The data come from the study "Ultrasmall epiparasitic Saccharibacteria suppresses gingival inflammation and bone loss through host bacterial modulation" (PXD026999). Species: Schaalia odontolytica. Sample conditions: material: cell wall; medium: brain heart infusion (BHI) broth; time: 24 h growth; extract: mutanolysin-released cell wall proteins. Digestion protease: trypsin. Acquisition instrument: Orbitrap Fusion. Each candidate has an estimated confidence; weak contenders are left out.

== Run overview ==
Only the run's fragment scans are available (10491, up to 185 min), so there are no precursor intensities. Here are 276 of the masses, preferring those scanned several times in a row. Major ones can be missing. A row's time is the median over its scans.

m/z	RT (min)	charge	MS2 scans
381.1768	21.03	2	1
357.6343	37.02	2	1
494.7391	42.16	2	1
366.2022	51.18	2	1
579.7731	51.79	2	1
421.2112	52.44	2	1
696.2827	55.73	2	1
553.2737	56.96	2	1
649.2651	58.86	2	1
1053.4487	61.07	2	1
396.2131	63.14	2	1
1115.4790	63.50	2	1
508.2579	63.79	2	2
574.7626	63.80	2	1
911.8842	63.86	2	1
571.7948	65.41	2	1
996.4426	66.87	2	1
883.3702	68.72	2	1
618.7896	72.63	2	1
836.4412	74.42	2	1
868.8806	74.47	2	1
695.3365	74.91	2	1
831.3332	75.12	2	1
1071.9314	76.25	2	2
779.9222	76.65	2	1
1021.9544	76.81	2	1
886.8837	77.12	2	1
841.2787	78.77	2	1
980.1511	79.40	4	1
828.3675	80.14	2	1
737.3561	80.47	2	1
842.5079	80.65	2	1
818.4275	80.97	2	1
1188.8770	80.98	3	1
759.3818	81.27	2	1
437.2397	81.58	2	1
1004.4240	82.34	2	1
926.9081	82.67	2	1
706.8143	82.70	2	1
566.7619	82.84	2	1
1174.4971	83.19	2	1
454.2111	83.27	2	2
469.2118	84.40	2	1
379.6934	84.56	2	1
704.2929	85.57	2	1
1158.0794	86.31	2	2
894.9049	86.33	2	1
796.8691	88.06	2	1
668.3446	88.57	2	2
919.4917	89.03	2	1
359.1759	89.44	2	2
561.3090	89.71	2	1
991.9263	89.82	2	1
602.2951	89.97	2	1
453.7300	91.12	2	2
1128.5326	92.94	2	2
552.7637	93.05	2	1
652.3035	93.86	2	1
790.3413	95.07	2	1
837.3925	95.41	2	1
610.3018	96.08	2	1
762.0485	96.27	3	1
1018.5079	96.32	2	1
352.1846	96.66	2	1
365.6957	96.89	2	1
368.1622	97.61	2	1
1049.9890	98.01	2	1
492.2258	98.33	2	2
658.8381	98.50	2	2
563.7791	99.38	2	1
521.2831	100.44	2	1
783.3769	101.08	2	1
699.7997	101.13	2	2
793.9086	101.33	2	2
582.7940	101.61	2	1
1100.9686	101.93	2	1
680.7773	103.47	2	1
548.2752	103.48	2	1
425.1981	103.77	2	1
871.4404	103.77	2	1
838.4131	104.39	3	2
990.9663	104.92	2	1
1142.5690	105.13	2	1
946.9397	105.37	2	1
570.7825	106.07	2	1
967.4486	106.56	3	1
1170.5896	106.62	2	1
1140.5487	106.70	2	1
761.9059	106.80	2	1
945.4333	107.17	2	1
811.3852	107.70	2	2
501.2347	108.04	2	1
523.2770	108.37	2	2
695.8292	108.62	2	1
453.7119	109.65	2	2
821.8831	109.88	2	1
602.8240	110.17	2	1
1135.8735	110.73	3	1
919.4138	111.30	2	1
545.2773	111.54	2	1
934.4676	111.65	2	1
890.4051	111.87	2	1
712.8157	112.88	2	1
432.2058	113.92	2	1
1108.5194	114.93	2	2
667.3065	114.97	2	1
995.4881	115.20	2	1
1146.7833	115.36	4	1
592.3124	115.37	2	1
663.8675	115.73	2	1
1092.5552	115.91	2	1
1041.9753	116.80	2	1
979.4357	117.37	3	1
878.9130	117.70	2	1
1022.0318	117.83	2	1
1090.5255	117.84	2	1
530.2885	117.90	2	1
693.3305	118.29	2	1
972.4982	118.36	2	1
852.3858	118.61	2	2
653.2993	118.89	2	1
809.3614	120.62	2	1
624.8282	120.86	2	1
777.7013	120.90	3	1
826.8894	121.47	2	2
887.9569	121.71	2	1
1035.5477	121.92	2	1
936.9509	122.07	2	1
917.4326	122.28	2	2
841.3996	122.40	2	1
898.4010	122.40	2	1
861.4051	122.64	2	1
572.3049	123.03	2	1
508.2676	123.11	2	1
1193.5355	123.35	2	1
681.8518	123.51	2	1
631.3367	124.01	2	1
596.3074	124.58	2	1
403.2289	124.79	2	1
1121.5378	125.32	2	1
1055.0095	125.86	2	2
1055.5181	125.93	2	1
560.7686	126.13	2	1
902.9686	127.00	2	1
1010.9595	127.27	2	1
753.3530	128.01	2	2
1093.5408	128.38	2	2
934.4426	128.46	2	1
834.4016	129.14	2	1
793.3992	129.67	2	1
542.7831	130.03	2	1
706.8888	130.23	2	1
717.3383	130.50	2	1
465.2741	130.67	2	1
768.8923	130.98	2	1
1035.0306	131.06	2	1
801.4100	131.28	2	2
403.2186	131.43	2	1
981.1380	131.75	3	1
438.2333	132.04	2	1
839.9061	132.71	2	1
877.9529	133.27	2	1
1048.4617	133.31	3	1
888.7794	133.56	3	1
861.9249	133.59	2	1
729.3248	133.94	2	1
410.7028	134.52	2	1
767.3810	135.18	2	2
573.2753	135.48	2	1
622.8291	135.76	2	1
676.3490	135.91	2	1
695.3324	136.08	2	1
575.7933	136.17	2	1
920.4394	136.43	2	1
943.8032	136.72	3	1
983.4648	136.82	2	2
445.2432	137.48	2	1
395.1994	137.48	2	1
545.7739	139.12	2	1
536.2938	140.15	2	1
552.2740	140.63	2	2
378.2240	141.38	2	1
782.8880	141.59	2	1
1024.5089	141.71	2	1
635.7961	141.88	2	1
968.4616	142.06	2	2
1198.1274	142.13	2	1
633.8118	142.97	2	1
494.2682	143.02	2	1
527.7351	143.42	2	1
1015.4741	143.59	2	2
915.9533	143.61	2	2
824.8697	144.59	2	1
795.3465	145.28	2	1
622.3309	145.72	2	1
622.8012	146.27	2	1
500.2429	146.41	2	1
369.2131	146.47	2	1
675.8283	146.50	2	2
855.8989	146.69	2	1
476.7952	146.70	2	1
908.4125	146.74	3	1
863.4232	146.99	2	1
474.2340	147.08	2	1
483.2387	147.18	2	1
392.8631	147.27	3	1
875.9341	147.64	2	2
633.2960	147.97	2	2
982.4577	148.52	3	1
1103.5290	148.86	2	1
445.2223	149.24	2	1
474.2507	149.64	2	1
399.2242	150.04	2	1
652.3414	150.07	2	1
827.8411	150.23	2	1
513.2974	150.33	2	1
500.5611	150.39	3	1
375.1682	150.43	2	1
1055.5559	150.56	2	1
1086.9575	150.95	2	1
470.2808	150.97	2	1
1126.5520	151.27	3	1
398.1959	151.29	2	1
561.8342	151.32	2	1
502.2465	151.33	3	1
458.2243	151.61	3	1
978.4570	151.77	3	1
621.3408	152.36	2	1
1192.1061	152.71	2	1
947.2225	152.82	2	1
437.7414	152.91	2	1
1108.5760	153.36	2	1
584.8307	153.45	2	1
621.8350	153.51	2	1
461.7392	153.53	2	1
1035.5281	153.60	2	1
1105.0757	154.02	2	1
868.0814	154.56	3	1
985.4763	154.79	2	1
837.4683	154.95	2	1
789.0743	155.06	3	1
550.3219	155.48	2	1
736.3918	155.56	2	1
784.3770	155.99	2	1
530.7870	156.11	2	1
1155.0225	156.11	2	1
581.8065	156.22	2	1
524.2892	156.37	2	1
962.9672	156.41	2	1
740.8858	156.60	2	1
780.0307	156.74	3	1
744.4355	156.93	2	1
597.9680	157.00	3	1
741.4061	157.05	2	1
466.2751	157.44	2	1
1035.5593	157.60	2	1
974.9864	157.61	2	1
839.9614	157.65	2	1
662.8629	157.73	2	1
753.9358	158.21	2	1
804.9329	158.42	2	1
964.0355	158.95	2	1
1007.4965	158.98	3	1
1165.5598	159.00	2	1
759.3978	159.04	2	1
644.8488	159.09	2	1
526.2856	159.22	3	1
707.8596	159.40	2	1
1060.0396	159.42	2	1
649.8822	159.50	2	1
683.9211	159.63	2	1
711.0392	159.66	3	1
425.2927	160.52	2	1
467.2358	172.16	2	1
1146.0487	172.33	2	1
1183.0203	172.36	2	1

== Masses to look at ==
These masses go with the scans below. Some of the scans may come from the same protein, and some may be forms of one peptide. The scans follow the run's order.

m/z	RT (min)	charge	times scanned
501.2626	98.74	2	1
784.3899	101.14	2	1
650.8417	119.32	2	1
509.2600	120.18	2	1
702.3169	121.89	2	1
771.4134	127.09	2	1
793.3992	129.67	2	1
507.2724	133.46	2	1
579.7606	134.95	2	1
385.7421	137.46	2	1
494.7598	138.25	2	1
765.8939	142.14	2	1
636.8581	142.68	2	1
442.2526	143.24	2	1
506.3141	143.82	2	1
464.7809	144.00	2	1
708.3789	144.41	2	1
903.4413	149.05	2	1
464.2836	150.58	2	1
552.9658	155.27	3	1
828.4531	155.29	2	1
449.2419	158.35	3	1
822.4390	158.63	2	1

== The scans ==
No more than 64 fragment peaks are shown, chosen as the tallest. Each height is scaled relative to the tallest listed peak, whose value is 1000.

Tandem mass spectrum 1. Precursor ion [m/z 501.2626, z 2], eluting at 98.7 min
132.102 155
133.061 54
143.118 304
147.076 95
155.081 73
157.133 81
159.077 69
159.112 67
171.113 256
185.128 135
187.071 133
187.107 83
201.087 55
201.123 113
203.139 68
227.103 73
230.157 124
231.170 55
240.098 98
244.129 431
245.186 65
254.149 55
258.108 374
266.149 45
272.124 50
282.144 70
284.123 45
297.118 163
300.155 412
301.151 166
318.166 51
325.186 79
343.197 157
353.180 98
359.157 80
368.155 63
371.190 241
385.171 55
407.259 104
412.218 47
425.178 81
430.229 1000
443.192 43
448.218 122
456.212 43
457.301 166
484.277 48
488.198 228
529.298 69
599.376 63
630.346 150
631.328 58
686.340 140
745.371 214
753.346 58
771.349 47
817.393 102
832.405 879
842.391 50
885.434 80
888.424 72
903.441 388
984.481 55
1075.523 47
Assignment: TEQEPVSVL (medium)
Source protein: Small ribosomal subunit protein uS7 (rpsG, A0A0V8RYG0), if the peptide is right
Peak identities: y1 = 132.102 | y2 = 231.170 | b3 = 359.157 | b4 = 488.198 | b7 = 771.349 | b7-H2O = 753.346

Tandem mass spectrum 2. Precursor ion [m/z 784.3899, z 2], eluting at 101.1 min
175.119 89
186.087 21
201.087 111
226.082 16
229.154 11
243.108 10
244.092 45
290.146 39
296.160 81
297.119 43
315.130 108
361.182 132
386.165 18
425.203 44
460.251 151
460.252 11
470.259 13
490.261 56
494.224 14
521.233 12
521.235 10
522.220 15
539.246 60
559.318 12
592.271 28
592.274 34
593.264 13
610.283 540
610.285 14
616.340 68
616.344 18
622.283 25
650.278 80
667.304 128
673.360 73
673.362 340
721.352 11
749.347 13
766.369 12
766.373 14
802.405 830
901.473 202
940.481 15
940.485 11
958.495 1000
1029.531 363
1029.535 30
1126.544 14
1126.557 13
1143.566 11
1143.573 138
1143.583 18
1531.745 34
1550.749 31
Assignment: [-17.0265]-QIAENAGVEGGVVADR (high)
Source protein: Chaperonin GroEL (groEL, A0A0V8RY89)
Peak identities: y1 = 175.119 | y2 = 290.146 | y3 = 361.182 | y4 = 460.251 | y5 = 559.318 | y6 = 616.340 | y7 = 673.362 | y8 = 802.405 | y9 = 901.473 | y10 = 958.495 | y11 = 1029.531 | y12 = 1143.573 | b3 = 296.160 | b4 = 425.203 | b5 = 539.246 | b6 = 610.283 | b7 = 667.304 | b8 = 766.373 | y10-H2O = 940.485 | y12-NH3 = 1126.544 | b5-H2O = 521.235 | b5-NH3 = 522.220 | b6-H2O = 592.274 | b7-NH3 = 650.278 | b8-NH3 = 749.347 | int NA = 186.087 | int AE = 201.087 | int EN-H2O = 226.082 | int NAG = 243.108 | int EN = 244.092 | int AEN-H2O = 297.119 | int AEN = 315.130 | int AENA = 386.165

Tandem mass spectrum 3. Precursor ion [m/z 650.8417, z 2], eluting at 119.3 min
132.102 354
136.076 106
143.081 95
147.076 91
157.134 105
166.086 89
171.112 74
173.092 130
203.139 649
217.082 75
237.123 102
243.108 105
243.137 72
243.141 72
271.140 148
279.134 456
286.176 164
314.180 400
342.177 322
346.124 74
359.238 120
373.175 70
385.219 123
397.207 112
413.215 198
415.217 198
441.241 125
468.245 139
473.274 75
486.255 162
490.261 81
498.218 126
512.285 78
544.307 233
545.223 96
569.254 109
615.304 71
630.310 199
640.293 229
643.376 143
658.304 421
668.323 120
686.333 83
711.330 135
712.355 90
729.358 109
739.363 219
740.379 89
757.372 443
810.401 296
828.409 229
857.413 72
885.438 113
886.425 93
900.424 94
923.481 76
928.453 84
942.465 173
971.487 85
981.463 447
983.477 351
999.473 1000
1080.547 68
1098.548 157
Assignment: AASEEGLVAGGGVAL (high)
Source protein: Chaperonin GroEL (groEL, A0A0V8RY89)
Peak identities: y1 = 132.102 | y2 = 203.139 | y6 = 473.274 | y7 = 544.307 | y8 = 643.376 | b2 = 143.081 | b6 = 545.223 | b7 = 658.304 | b8 = 757.372 | b9 = 828.409 | b10 = 885.438 | b12 = 999.473 | b13 = 1098.548 | b7-H2O = 640.293 | b8-H2O = 739.363 | b9-H2O = 810.401 | b12-H2O = 981.463 | a7 = 630.310 | int GL = 171.112 | int SE = 217.082 | int AGGG = 243.108 | int GGGV = 271.140 | int SEE = 346.124

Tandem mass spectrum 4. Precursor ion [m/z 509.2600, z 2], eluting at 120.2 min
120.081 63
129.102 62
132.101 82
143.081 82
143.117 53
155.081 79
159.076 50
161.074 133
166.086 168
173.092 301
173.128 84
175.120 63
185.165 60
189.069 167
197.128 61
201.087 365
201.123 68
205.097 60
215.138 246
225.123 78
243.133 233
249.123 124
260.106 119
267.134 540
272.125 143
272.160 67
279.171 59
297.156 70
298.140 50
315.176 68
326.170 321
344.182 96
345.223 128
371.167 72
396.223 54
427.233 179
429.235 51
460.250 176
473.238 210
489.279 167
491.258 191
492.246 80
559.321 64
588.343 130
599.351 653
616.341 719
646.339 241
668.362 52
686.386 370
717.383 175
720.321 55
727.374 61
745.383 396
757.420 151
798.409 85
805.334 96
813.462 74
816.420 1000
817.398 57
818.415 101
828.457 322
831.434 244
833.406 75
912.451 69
Assignment: GMAASPGAAVGK picked at isotope +1 (low)
Source protein: Pyruvate, phosphate dikinase (APY09_03995, A0A0V8RZS2), if the peptide is right
Peak identities: y7 = 599.351 | y8 = 686.386 | y9 = 757.420 | y10 = 828.457 | b2 = 189.069 | b3 = 260.106 | y1-H2O = 129.102 | a2 = 161.074

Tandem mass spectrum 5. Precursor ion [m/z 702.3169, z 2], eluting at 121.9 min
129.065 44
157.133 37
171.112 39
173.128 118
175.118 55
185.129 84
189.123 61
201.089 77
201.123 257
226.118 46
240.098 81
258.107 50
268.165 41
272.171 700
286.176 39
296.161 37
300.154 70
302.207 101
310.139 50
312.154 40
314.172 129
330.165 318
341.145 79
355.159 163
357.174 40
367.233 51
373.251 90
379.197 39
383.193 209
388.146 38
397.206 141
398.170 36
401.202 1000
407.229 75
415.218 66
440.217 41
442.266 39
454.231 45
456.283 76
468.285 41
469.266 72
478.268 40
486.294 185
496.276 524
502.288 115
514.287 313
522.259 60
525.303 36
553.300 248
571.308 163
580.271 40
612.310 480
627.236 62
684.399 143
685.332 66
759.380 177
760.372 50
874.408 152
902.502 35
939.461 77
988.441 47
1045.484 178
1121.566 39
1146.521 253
Assignment: EQTGNDFPQDPR (high)
Source protein: Pyruvate, phosphate dikinase (APY09_03995, A0A0V8RZS2)
Peak identities: y1 = 175.118 | y2 = 272.171 | y5 = 612.310 | y6 = 759.380 | y7 = 874.408 | y8 = 988.441 | y9 = 1045.484 | y10 = 1146.521 | b2 = 258.107 | b2-H2O = 240.098 | b3-H2O = 341.145 | b4-H2O = 398.170 | b6-H2O = 627.236 | int TGND = 388.146

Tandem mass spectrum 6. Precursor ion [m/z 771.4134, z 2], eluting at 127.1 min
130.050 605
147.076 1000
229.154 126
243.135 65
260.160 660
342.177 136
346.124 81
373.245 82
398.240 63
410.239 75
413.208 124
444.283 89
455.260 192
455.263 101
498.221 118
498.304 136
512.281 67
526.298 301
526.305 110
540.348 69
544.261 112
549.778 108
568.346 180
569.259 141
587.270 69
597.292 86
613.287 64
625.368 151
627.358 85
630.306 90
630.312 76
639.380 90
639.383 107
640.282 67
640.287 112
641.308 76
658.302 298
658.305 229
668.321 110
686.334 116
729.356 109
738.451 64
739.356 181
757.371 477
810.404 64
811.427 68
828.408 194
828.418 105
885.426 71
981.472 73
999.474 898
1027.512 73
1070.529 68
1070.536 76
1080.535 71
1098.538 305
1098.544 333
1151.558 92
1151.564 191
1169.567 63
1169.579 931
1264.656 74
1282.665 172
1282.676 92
Relative to scan 3, this peptide measures about 241.14 Da heavier. Recurring here: that scan's b7, b8, b9, b10, b12 and b13. Moved by the same mass: that scan's y1 to 373.245 (y3 here), y2 to 444.283 (y4 here).
Assignment: AASEEGLVAGGGVALIQ (high)
Source protein: Chaperonin GroEL (groEL, A0A0V8RY89)
Peak identities: y1 = 147.076 | y2 = 260.160 | y3 = 373.245 | y4 = 444.283 | b7 = 658.305 | b8 = 757.371 | b9 = 828.408 | b10 = 885.426 | b12 = 999.474 | b13 = 1098.544 | b14 = 1169.579 | b15 = 1282.665 | y1-NH3 = 130.050 | y2-NH3 = 243.135 | b7-H2O = 640.287 | b8-H2O = 739.356 | b9-H2O = 810.404 | b12-H2O = 981.472 | b13-H2O = 1080.535 | b14-H2O = 1151.564 | b15-H2O = 1264.656 | a7 = 630.312 | int SEE = 346.124

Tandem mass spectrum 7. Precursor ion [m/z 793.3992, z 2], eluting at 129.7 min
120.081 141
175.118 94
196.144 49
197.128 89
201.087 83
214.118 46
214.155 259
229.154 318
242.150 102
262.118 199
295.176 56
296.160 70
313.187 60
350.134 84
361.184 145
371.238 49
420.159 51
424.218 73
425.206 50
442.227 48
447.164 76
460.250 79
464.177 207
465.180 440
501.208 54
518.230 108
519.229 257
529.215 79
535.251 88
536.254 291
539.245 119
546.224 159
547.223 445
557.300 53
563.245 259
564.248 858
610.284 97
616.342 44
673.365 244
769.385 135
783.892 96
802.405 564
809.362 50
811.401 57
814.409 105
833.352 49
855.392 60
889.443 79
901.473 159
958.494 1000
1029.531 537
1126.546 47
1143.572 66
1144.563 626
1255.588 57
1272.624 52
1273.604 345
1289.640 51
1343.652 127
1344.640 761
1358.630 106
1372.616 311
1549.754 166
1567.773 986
Compared with scan 2, the neutral mass is about 18.02 Da heavier. Recurring here: scan 2's y3, y4, y6, y7, y8, y9, y10 and y11.
Assignment: QIAEN[+0.9840]AGVEGGVVADR (fairly high) / QIAENAGVEGGVVADR picked at isotope +1 (very low)
The 1 Da shift has two readings: isotope or deamidation.
Source protein: Chaperonin GroEL (groEL, A0A0V8RY89)
Peak identities, taking the likeliest candidate: y1 = 175.118 | y3 = 361.184 | y4 = 460.250 | y6 = 616.342 | y7 = 673.365 | y8 = 802.405 | y9 = 901.473 | y10 = 958.494 | y11 = 1029.531 | y12 = 1144.563 | y13 = 1273.604 | y14 = 1344.640 | b2 = 242.150 | b3 = 313.187 | b4 = 442.227 | b12 = 1126.546 | y13-H2O = 1255.588 | b3-H2O = 295.176 | b3-NH3 = 296.160 | b4-H2O = 424.218 | b4-NH3 = 425.206 | b5-H2O = 539.245 | b6-H2O = 610.284 | a2 = 214.155 | int AE = 201.087 | int GGV = 214.118

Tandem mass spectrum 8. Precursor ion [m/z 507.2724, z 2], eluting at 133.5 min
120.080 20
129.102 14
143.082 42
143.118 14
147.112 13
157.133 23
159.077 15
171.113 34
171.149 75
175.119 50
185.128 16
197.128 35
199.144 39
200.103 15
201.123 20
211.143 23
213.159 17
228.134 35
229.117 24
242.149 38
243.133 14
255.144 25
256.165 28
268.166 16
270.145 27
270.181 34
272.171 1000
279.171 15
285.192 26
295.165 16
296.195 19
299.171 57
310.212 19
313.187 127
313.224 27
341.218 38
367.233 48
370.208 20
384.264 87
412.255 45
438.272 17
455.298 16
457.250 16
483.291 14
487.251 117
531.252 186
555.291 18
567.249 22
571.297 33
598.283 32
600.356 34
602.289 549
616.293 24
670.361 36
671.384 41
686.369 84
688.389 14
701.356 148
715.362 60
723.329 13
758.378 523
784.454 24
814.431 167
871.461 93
Assignment: AALGVAGSDPR (high)
Source protein: Membrane protein insertase YidC (CYJ22_08465, A0A2I1HYC7)
Peak identities: y1 = 175.119 | y2 = 272.171 | y5 = 531.252 | y6 = 602.289 | y7 = 701.356 | y8 = 758.378 | y9 = 871.461 | b2 = 143.082 | b3 = 256.165 | b4 = 313.187 | b5 = 412.255 | b6 = 483.291 | y2-NH3 = 255.144 | a4 = 285.192 | a6 = 455.298 | int LG-CO = 143.118 | int AL-CO = 157.133 | int LG = 171.113 | int AL = 185.128 | int GVA = 228.134 | int ALG = 242.149 | int LGV = 270.181 | int ALGV = 341.218

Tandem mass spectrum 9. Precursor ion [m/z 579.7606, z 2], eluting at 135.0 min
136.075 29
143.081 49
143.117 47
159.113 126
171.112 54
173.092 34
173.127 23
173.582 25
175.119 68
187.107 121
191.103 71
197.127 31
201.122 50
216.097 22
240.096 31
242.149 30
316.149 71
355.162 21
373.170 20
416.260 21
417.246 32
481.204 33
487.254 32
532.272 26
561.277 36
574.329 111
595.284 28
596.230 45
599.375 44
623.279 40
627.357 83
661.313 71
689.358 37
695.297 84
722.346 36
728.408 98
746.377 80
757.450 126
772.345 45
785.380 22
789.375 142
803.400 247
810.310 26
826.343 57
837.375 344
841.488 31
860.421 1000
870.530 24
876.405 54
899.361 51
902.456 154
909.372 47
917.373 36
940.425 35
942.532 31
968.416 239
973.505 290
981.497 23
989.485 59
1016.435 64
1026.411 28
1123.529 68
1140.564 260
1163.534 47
Assignment: AAVEDHVDMTA (high)
Source protein: Pyruvate, phosphate dikinase (APY09_03995, A0A0V8RZS2)
Peak identities: y2 = 191.103 | y8 = 917.373 | y9 = 1016.435 | b2 = 143.081 | b3 = 242.149 | b6 = 623.279 | b7 = 722.346 | b8 = 837.375 | b9 = 968.416 | y2-H2O = 173.092 | y8-H2O = 899.361 | a6 = 595.284 | a9 = 940.425

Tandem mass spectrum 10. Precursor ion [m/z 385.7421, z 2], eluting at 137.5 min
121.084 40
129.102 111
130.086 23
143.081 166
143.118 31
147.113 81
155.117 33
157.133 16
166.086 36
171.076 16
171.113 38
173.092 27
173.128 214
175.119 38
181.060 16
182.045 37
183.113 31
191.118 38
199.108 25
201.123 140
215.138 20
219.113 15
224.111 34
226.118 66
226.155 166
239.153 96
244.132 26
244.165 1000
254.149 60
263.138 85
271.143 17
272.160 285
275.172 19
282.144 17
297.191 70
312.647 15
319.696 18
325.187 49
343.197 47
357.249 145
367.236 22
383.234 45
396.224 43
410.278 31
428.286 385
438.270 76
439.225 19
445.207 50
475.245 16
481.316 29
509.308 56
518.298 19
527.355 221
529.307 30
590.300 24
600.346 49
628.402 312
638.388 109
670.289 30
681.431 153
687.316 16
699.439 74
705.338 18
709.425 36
Assignment: AATVALPK (high)
Source protein: Chaperonin GroEL (groEL, A0A0V8RY89)
Peak identities: y1 = 147.113 | y2 = 244.165 | y3 = 357.249 | y4 = 428.286 | y5 = 527.355 | y6 = 628.402 | y7 = 699.439 | b2 = 143.081 | b3 = 244.132 | b4 = 343.197 | y1-H2O = 129.102 | y1-NH3 = 130.086 | y2-H2O = 226.155 | y4-H2O = 410.278 | y7-H2O = 681.431 | b3-H2O = 226.118 | b4-H2O = 325.187 | b5-H2O = 396.224 | b6-H2O = 509.308 | int VA-CO = 143.118 | int VA = 171.113 | int AT = 173.092 | int TV-CO = 173.128 | int TV-H2O = 183.113 | int TV = 201.123 | int ATV-H2O = 254.149 | int ATV = 272.160

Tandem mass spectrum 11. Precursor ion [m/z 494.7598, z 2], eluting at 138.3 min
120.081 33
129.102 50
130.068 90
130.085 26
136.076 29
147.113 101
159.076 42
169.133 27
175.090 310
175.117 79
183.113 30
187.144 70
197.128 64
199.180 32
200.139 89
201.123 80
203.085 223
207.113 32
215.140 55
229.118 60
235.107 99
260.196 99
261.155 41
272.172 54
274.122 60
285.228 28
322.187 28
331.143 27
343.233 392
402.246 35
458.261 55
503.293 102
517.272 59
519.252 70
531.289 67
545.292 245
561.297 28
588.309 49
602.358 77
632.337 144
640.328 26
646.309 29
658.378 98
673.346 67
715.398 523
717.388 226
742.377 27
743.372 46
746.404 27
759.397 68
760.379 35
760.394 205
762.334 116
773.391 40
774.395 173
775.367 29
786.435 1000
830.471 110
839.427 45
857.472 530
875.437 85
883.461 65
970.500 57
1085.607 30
Assignment: MAAGISDPVK (high)
Source protein: Chaperonin GroEL (groEL, A0A0V8RY89)
Peak identities: y1 = 147.113 | y3 = 343.233 | y4 = 458.261 | y5 = 545.292 | y6 = 658.378 | y7 = 715.398 | y8 = 786.435 | y9 = 857.472 | b2 = 203.085 | b3 = 274.122 | b4 = 331.143 | y1-H2O = 129.102 | y1-NH3 = 130.085 | a2 = 175.090 | int PV-CO = 169.133 | int IS-H2O = 183.113 | int PV = 197.128 | int IS = 201.123

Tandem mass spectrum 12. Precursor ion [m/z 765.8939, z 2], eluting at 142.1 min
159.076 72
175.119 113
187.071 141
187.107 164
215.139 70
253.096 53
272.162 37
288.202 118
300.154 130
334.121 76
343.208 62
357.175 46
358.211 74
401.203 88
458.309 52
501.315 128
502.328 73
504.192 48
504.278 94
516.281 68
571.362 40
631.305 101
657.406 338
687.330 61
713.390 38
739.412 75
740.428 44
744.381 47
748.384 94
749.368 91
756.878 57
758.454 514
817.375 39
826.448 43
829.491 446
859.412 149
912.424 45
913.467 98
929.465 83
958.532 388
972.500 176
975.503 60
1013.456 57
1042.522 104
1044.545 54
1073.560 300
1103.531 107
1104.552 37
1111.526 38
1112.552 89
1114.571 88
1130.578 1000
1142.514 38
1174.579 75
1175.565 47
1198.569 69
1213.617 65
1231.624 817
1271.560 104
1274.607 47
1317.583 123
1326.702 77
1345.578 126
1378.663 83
Assignment: DALTGDEATGVNIVR (high)
Source protein: Chaperonin GroEL (groEL, A0A0V8RY89)
Peak identities: y1 = 175.119 | y4 = 501.315 | y6 = 657.406 | y7 = 758.454 | y8 = 829.491 | y9 = 958.532 | y10 = 1073.560 | y11 = 1130.578 | y12 = 1231.624 | b2 = 187.071 | b3 = 300.154 | b4 = 401.203 | y12-H2O = 1213.617 | y13-H2O = 1326.702 | a2 = 159.076 | a3 = 272.162 | int LT = 215.139

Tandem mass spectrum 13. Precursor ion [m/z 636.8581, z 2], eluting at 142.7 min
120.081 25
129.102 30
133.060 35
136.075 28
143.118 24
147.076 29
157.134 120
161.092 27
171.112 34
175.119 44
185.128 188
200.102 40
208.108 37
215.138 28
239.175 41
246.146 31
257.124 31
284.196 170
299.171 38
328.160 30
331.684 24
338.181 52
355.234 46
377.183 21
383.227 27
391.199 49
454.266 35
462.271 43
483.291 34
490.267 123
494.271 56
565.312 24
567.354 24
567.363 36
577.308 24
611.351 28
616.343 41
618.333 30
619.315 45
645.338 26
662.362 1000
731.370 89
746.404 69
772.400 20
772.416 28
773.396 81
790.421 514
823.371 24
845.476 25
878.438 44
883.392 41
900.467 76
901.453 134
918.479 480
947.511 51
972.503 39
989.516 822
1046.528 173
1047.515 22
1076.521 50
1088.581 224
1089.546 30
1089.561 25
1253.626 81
Assignment: ALVAQQPAGVYR (high)
Source protein: Transcriptional regulator (APY09_01605, A0A0V8RYE9)
Peak identities: y1 = 175.119 | y2 = 338.181 | y4 = 494.271 | y5 = 565.312 | y6 = 662.362 | y6^2 = 331.684 | y7 = 790.421 | y8 = 918.479 | y9 = 989.516 | y10 = 1088.581 | b2 = 185.128 | b3 = 284.196 | b4 = 355.234 | b5 = 483.291 | b6 = 611.351 | y6-NH3 = 645.338 | y7-NH3 = 773.396 | y8-NH3 = 901.453 | a2 = 157.134 | int VA-CO = 143.118 | int VA = 171.112 | int AQ = 200.102 | int QQ = 257.124 | int VAQ = 299.171 | int AQQ = 328.160 | int AGVY = 391.199 | Y immonium = 136.075

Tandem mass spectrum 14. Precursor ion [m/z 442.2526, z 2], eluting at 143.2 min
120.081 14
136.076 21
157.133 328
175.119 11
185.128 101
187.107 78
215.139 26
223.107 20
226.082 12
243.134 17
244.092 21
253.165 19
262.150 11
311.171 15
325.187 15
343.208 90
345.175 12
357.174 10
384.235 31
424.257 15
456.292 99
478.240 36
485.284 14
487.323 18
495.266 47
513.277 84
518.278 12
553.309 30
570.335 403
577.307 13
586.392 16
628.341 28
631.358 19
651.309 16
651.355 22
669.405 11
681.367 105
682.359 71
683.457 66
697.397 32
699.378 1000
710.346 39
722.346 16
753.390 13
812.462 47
Assignment: ALENIRPA (high)
Source protein: Small ribosomal subunit protein uS7 (rpsG, A0A0V8RYG0)
Peak identities: y2 = 187.107 | y3 = 343.208 | y4 = 456.292 | y5 = 570.335 | y6 = 699.378 | y7 = 812.462 | b2 = 185.128 | b6 = 697.397 | y5-NH3 = 553.309 | y6-H2O = 681.367 | a2 = 157.133 | a6 = 669.405 | int LE-CO = 215.139 | int EN-H2O = 226.082 | int LE = 243.134 | int EN = 244.092 | int LEN = 357.174 | int NIR = 384.235 | int ENIR = 513.277

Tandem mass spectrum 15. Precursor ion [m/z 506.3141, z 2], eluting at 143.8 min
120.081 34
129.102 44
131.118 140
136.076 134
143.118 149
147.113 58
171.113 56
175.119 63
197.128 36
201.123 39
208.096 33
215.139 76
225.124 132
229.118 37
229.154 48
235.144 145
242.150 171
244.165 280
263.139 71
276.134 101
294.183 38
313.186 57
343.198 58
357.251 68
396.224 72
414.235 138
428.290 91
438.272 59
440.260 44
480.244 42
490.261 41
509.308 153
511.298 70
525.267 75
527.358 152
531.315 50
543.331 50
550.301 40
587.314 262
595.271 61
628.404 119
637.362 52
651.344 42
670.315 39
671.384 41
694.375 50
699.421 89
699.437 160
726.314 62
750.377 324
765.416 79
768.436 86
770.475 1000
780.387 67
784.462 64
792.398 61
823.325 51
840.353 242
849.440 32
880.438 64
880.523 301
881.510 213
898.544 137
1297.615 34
Against scan 10, this peptide measures about 241.14 Da heavier. The peaks in common include that scan's y1, y2, y3, y4, y5, y6 and y7.
Assignment: IQAATVALPK (high)
Source protein: Chaperonin GroEL (groEL, A0A0V8RY89)
Peak identities: y1 = 147.113 | y2 = 244.165 | y3 = 357.251 | y4 = 428.290 | y5 = 527.358 | y6 = 628.404 | y7 = 699.437 | y8 = 770.475 | y9 = 898.544 | b2 = 242.150 | b3 = 313.186 | y1-H2O = 129.102 | y9-H2O = 880.523 | y9-NH3 = 881.510 | b2-NH3 = 225.124 | b7-H2O = 637.362 | int VA-CO = 143.118 | int VA = 171.113 | int TV = 201.123 | int AATV = 343.198

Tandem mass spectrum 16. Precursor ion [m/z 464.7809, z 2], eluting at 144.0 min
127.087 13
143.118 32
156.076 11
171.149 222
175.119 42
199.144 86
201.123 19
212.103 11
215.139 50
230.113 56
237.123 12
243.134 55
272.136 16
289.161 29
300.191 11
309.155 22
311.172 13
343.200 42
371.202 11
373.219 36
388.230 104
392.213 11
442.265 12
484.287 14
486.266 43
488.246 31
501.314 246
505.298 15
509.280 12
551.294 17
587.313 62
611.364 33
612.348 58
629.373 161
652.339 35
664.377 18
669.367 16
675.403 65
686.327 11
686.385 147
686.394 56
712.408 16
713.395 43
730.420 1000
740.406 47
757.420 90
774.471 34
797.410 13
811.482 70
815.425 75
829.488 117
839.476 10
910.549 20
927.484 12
Assignment: VVTQLVNR (high)
Source protein: Small ribosomal subunit protein uS7 (rpsG, A0A0V8RYG0)
Peak identities: y1 = 175.119 | y2 = 289.161 | y3 = 388.230 | y4 = 501.314 | y5 = 629.373 | y6 = 730.420 | y7 = 829.488 | b2 = 199.144 | b3 = 300.191 | y2-NH3 = 272.136 | y3-NH3 = 371.202 | y4-NH3 = 484.287 | y5-NH3 = 612.348 | y6-H2O = 712.408 | y6-NH3 = 713.395 | y7-H2O = 811.482 | a2 = 171.149 | int VT = 201.123 | int TQ-H2O = 212.103 | int TQ = 230.113 | int TQL = 343.200 | int VTQL = 442.265

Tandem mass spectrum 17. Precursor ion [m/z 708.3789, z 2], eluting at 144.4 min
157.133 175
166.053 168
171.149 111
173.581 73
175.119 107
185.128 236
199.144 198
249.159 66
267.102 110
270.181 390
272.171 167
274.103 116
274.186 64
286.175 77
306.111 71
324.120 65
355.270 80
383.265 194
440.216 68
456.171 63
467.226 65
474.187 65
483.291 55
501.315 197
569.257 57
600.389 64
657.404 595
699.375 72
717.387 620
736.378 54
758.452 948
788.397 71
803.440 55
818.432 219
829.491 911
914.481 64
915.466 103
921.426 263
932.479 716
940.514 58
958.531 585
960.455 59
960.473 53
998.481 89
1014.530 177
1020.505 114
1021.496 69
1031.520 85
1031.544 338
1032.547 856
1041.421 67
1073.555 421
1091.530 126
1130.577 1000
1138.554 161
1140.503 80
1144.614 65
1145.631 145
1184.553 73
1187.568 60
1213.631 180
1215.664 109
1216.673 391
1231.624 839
Against scan 12, this peptide measures about 115.03 Da lighter. The peaks in common include scan 12's y4, y6, y7, y8, y9, y10, y11 and y12. Shifted by that mass: that scan's b3 to 185.128 (b2 here), b4 to 286.175 (b3 here).
Assignment: ALTGDEATGVNIVR (high)
Source protein: Chaperonin GroEL (groEL, A0A0V8RY89)
Peak identities: y1 = 175.119 | y2 = 274.186 | y4 = 501.315 | y5 = 600.389 | y6 = 657.404 | y7 = 758.452 | y8 = 829.491 | y9 = 958.531 | y10 = 1073.555 | y11 = 1130.577 | y12 = 1231.624 | b2 = 185.128 | b3 = 286.175 | y9-H2O = 940.514 | b5-H2O = 440.216 | b6-H2O = 569.257 | a2 = 157.133 | precursor-H2O^2 = 699.375 | int TGD = 274.103

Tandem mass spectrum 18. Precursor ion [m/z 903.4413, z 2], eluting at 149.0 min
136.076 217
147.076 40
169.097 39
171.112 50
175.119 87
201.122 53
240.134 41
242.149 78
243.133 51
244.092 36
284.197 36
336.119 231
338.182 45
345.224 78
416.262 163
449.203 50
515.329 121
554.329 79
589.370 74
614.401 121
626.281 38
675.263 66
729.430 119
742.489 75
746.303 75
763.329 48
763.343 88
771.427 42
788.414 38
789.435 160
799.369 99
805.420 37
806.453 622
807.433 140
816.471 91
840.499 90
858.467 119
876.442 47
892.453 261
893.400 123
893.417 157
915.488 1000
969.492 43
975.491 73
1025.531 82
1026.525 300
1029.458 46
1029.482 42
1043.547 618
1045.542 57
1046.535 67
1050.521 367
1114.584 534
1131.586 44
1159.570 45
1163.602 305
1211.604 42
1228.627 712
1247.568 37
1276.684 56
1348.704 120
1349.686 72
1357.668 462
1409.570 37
Assignment: GDYLENAQGEDVVAGIR (high)
Source protein: Pyruvate, phosphate dikinase (APY09_03995, A0A0V8RZS2)
Peak identities: y1 = 175.119 | y3 = 345.224 | y4 = 416.262 | y5 = 515.329 | y6 = 614.401 | y7 = 729.430 | y8 = 858.467 | y9 = 915.488 | y10 = 1043.547 | y11 = 1114.584 | y12 = 1228.627 | y13 = 1357.668 | b3 = 336.119 | b4 = 449.203 | b7 = 763.329 | y10-H2O = 1025.531 | y10-NH3 = 1026.525 | y12-NH3 = 1211.604 | b6-NH3 = 675.263 | b7-NH3 = 746.303 | int VA = 171.112 | int AGI = 242.149 | int LE = 243.133 | int EN = 244.092 | Y immonium = 136.076

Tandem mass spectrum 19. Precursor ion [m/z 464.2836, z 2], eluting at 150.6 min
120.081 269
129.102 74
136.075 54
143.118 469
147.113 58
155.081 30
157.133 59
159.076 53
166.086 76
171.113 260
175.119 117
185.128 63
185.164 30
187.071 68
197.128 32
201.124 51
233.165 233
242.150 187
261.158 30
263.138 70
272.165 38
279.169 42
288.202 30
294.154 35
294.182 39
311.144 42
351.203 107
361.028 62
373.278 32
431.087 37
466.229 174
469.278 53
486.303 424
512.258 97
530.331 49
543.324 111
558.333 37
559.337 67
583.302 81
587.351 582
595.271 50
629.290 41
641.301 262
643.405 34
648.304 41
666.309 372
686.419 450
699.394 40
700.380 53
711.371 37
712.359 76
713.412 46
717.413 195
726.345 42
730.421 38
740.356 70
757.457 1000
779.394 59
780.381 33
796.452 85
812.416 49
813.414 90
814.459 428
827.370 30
Assignment: GIAVTPTLR (high)
Source protein: Cytosine deaminase and related metal-dependent hydrolases (NCTC9935_00509, A0A2X0U186)
Peak identities: y1 = 175.119 | y2 = 288.202 | y4 = 486.303 | y5 = 587.351 | y5^2 = 294.182 | y6 = 686.419 | y7 = 757.457 | b2 = 171.113 | b3 = 242.150 | y4-NH3 = 469.278 | a2 = 143.118 | int IA-CO = 157.133 | int IA = 185.128 | int VT = 201.124

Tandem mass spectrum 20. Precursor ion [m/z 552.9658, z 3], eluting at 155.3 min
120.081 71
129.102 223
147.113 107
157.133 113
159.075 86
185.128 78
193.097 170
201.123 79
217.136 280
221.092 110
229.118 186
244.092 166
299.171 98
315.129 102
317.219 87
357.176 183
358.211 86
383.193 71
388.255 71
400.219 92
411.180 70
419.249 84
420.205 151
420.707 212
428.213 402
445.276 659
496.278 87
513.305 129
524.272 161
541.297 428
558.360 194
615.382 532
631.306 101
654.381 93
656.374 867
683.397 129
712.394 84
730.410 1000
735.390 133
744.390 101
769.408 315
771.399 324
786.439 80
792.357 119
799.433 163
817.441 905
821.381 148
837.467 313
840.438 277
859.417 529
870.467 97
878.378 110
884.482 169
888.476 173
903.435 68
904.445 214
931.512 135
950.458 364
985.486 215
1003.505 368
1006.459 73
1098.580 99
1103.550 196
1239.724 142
Assignment: LANEILDASN[+0.9840]GLGAAVK (high)
Source protein: Small ribosomal subunit protein uS7 (rpsG, A0A0V8RYG0)
Peak identities: y1 = 147.113 | y3 = 317.219 | y4 = 388.255 | y5 = 445.276 | y6 = 558.360 | y7 = 615.382 | y8 = 730.410 | y9 = 817.441 | y10 = 888.476 | y11 = 1003.505 | b2 = 185.128 | b3 = 299.171 | b4 = 428.213 | b5 = 541.297 | b6 = 654.381 | b7 = 769.408 | b8 = 840.438 | y1-H2O = 129.102 | y9-H2O = 799.433 | y9-H2O^2 = 400.219 | y10-H2O = 870.467 | y11-H2O = 985.486 | y12-H2O = 1098.580 | b5-NH3 = 524.272 | a2 = 157.133 | a5 = 513.305 | int AS = 159.075 | int LD-CO = 201.123 | int LD = 229.118 | int NE = 244.092 | int ANE = 315.129 | int NEI = 357.176

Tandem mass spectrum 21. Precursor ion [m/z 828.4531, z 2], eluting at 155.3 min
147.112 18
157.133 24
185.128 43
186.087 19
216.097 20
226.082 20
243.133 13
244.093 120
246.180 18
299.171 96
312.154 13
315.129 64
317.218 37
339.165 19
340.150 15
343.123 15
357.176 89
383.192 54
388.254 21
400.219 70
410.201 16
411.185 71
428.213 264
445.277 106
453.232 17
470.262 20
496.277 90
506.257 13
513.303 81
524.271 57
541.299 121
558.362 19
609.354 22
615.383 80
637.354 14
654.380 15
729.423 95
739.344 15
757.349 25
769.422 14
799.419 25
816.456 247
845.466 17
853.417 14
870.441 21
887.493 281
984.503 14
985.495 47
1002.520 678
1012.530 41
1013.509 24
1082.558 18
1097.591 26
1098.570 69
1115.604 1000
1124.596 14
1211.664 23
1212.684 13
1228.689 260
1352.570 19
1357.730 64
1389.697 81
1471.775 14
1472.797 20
Compared with scan 20, this peptide measures about 0.98 Da lighter. Shared peaks include scan 20's b5, b6, y1, y3, y4, y5, y6 and y7. Moved by the same mass: scan 20's y8 to 729.423, y9 to 816.456, y10 to 887.493, y11 to 1002.520.
Assignment: LANEILDASNGLGAAVK (high)
Source protein: Small ribosomal subunit protein uS7 (rpsG, A0A0V8RYG0)
Peak identities: y1 = 147.112 | y2 = 246.180 | y3 = 317.218 | y4 = 388.254 | y5 = 445.277 | y6 = 558.362 | y7 = 615.383 | y8 = 729.423 | y9 = 816.456 | y10 = 887.493 | y11 = 1002.520 | y12 = 1115.604 | y13 = 1228.689 | y14 = 1357.730 | y15 = 1471.775 | b2 = 185.128 | b3 = 299.171 | b4 = 428.213 | b5 = 541.299 | b6 = 654.380 | y9-NH3^2 = 400.219 | y11-H2O = 984.503 | y11-NH3 = 985.495 | y12-H2O = 1097.591 | y12-NH3 = 1098.570 | y13-NH3 = 1211.664 | b4-H2O = 410.201 | b4-NH3 = 411.185 | b5-NH3 = 524.271 | b6-NH3 = 637.354 | a2 = 157.133 | a5 = 513.303 | int AN = 186.087 | int NE-CO = 216.097 | int NE-H2O = 226.082 | int EI = 243.133 | int NE = 244.093 | int ANE = 315.129 | int NEI-H2O = 339.165 | int NEI = 357.176 | int NEIL = 470.262

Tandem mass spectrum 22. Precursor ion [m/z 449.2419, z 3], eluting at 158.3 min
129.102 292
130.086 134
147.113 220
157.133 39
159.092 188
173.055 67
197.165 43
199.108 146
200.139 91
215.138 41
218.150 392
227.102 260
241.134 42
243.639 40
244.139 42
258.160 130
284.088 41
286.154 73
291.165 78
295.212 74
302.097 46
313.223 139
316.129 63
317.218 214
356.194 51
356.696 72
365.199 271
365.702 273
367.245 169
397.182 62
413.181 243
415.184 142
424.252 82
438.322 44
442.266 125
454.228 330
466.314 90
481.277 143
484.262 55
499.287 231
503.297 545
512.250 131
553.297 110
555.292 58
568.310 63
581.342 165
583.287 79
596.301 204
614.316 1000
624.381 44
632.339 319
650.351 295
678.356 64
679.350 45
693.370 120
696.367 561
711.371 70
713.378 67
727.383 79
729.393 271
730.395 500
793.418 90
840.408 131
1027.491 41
Assignment: RPLVDDPVYGSK (high)
Source protein: Small ribosomal subunit protein uS7 (rpsG, A0A0V8RYG0)
Peak identities: y1 = 147.113 | y3 = 291.165 | y4 = 454.228 | y5 = 553.297 | y6 = 650.351 | b3 = 367.245 | b4 = 466.314 | b5 = 581.342 | b6 = 696.367 | b7 = 793.418 | y1-H2O = 129.102 | y1-NH3 = 130.086 | y6-H2O = 632.339 | b6-H2O = 678.356

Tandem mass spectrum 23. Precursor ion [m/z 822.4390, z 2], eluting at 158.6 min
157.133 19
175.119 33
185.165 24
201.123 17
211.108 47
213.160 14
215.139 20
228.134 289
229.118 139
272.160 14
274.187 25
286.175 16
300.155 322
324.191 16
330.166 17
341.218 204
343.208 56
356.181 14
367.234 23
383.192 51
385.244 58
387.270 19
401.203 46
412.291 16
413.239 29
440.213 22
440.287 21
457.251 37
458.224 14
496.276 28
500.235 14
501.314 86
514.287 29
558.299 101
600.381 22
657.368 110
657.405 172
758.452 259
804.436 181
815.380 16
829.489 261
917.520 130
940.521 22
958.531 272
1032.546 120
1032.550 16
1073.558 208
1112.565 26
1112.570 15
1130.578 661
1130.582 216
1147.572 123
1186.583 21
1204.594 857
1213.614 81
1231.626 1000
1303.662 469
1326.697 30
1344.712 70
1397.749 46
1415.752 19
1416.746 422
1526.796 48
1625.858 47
Against scan 12, the neutral mass is about 113.09 Da heavier. The peaks in common include that scan's y4, y6, y7, y8, y9, y10, y11 and y12. Shifted by that mass: scan 12's b2 to 300.155 (b3 here), b3 to 413.239 (b4 here), b4 to 514.287 (b5 here).
Assignment: LDALTGDEATGVNIVR (fairly high)
Source protein: Chaperonin GroEL (groEL, A0A0V8RY89)
Peak identities: y1 = 175.119 | y2 = 274.187 | y3 = 387.270 | y4 = 501.314 | y5 = 600.381 | y6 = 657.405 | y7 = 758.452 | y8 = 829.489 | y9 = 958.531 | y10 = 1073.558 | y11 = 1130.578 | y12 = 1231.626 | y13 = 1344.712 | y14 = 1415.752 | b2 = 229.118 | b3 = 300.155 | b4 = 413.239 | b5 = 514.287 | b8 = 815.380 | y9-H2O = 940.521 | y11-H2O = 1112.570 | y12-H2O = 1213.614 | y13-H2O = 1326.697 | y14-H2O = 1397.749 | b2-H2O = 211.108 | b5-H2O = 496.276 | a2 = 201.123 | a3 = 272.160 | a4 = 385.244 | int IV-CO = 185.165 | int IV = 213.160 | int LT = 215.139 | int NI = 228.134 | int ALT = 286.175 | int DALT = 401.203

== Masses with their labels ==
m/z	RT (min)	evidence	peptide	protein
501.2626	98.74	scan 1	TEQEPVSVL (uncertain)	rpsG, if the peptide is right
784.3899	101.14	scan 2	[-17.0265]-QIAENAGVEGGVVADR	groEL
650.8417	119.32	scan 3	AASEEGLVAGGGVAL	groEL
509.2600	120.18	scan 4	GMAASPGAAVGK picked at isotope +1 (uncertain)	Pyruvate, phosphate dikinase (A0A0V8RZS2), if the peptide is right
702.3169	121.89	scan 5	EQTGNDFPQDPR	Pyruvate, phosphate dikinase (A0A0V8RZS2)
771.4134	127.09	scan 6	AASEEGLVAGGGVALIQ	groEL
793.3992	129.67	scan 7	QIAEN[+0.9840]AGVEGGVVADR	groEL
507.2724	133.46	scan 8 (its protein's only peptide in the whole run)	AALGVAGSDPR	Membrane protein insertase YidC (A0A2I1HYC7) (rests on one peptide)
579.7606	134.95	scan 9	AAVEDHVDMTA	Pyruvate, phosphate dikinase (A0A0V8RZS2)
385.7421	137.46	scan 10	AATVALPK	groEL
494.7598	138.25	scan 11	MAAGISDPVK	groEL
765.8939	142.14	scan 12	DALTGDEATGVNIVR	groEL
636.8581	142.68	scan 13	ALVAQQPAGVYR	Transcriptional regulator (A0A0V8RYE9)
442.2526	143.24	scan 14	ALENIRPA	rpsG
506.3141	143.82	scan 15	IQAATVALPK	groEL
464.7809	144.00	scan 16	VVTQLVNR	rpsG
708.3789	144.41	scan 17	ALTGDEATGVNIVR	groEL
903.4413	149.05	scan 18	GDYLENAQGEDVVAGIR	Pyruvate, phosphate dikinase (A0A0V8RZS2)
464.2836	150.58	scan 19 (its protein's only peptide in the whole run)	GIAVTPTLR	Cytosine deaminase and related metal-dependent hydrolases (A0A2X0U186) (rests on one peptide)
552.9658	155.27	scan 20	LANEILDASN[+0.9840]GLGAAVK	rpsG
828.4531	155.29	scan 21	LANEILDASNGLGAAVK	rpsG
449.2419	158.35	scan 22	RPLVDDPVYGSK	rpsG
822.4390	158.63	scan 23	LDALTGDEATGVNIVR	groEL

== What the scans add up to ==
- Scans 2, 3, 6, 7, 10, 11, 12, 15, 17 and 23: 9 peptides of Chaperonin GroEL (groEL, A0A0V8RY89). These scans cover residues 403-443, 452-467 and 488-497 of its 542 residues.
- Scans 5, 9 and 18: 3 peptides of Pyruvate, phosphate dikinase (APY09_03995, A0A0V8RZS2). These scans cover residues 188-199, 268-284 and 895-905 of its 905 residues. Scan 4 may belong here too.
- Scans 14, 16, 20, 21 and 22: 4 peptides of Small ribosomal subunit protein uS7 (rpsG, A0A0V8RYG0). These scans cover residues 10-29, 65-72 and 120-136 of its 156 residues. Scan 1 may belong here too.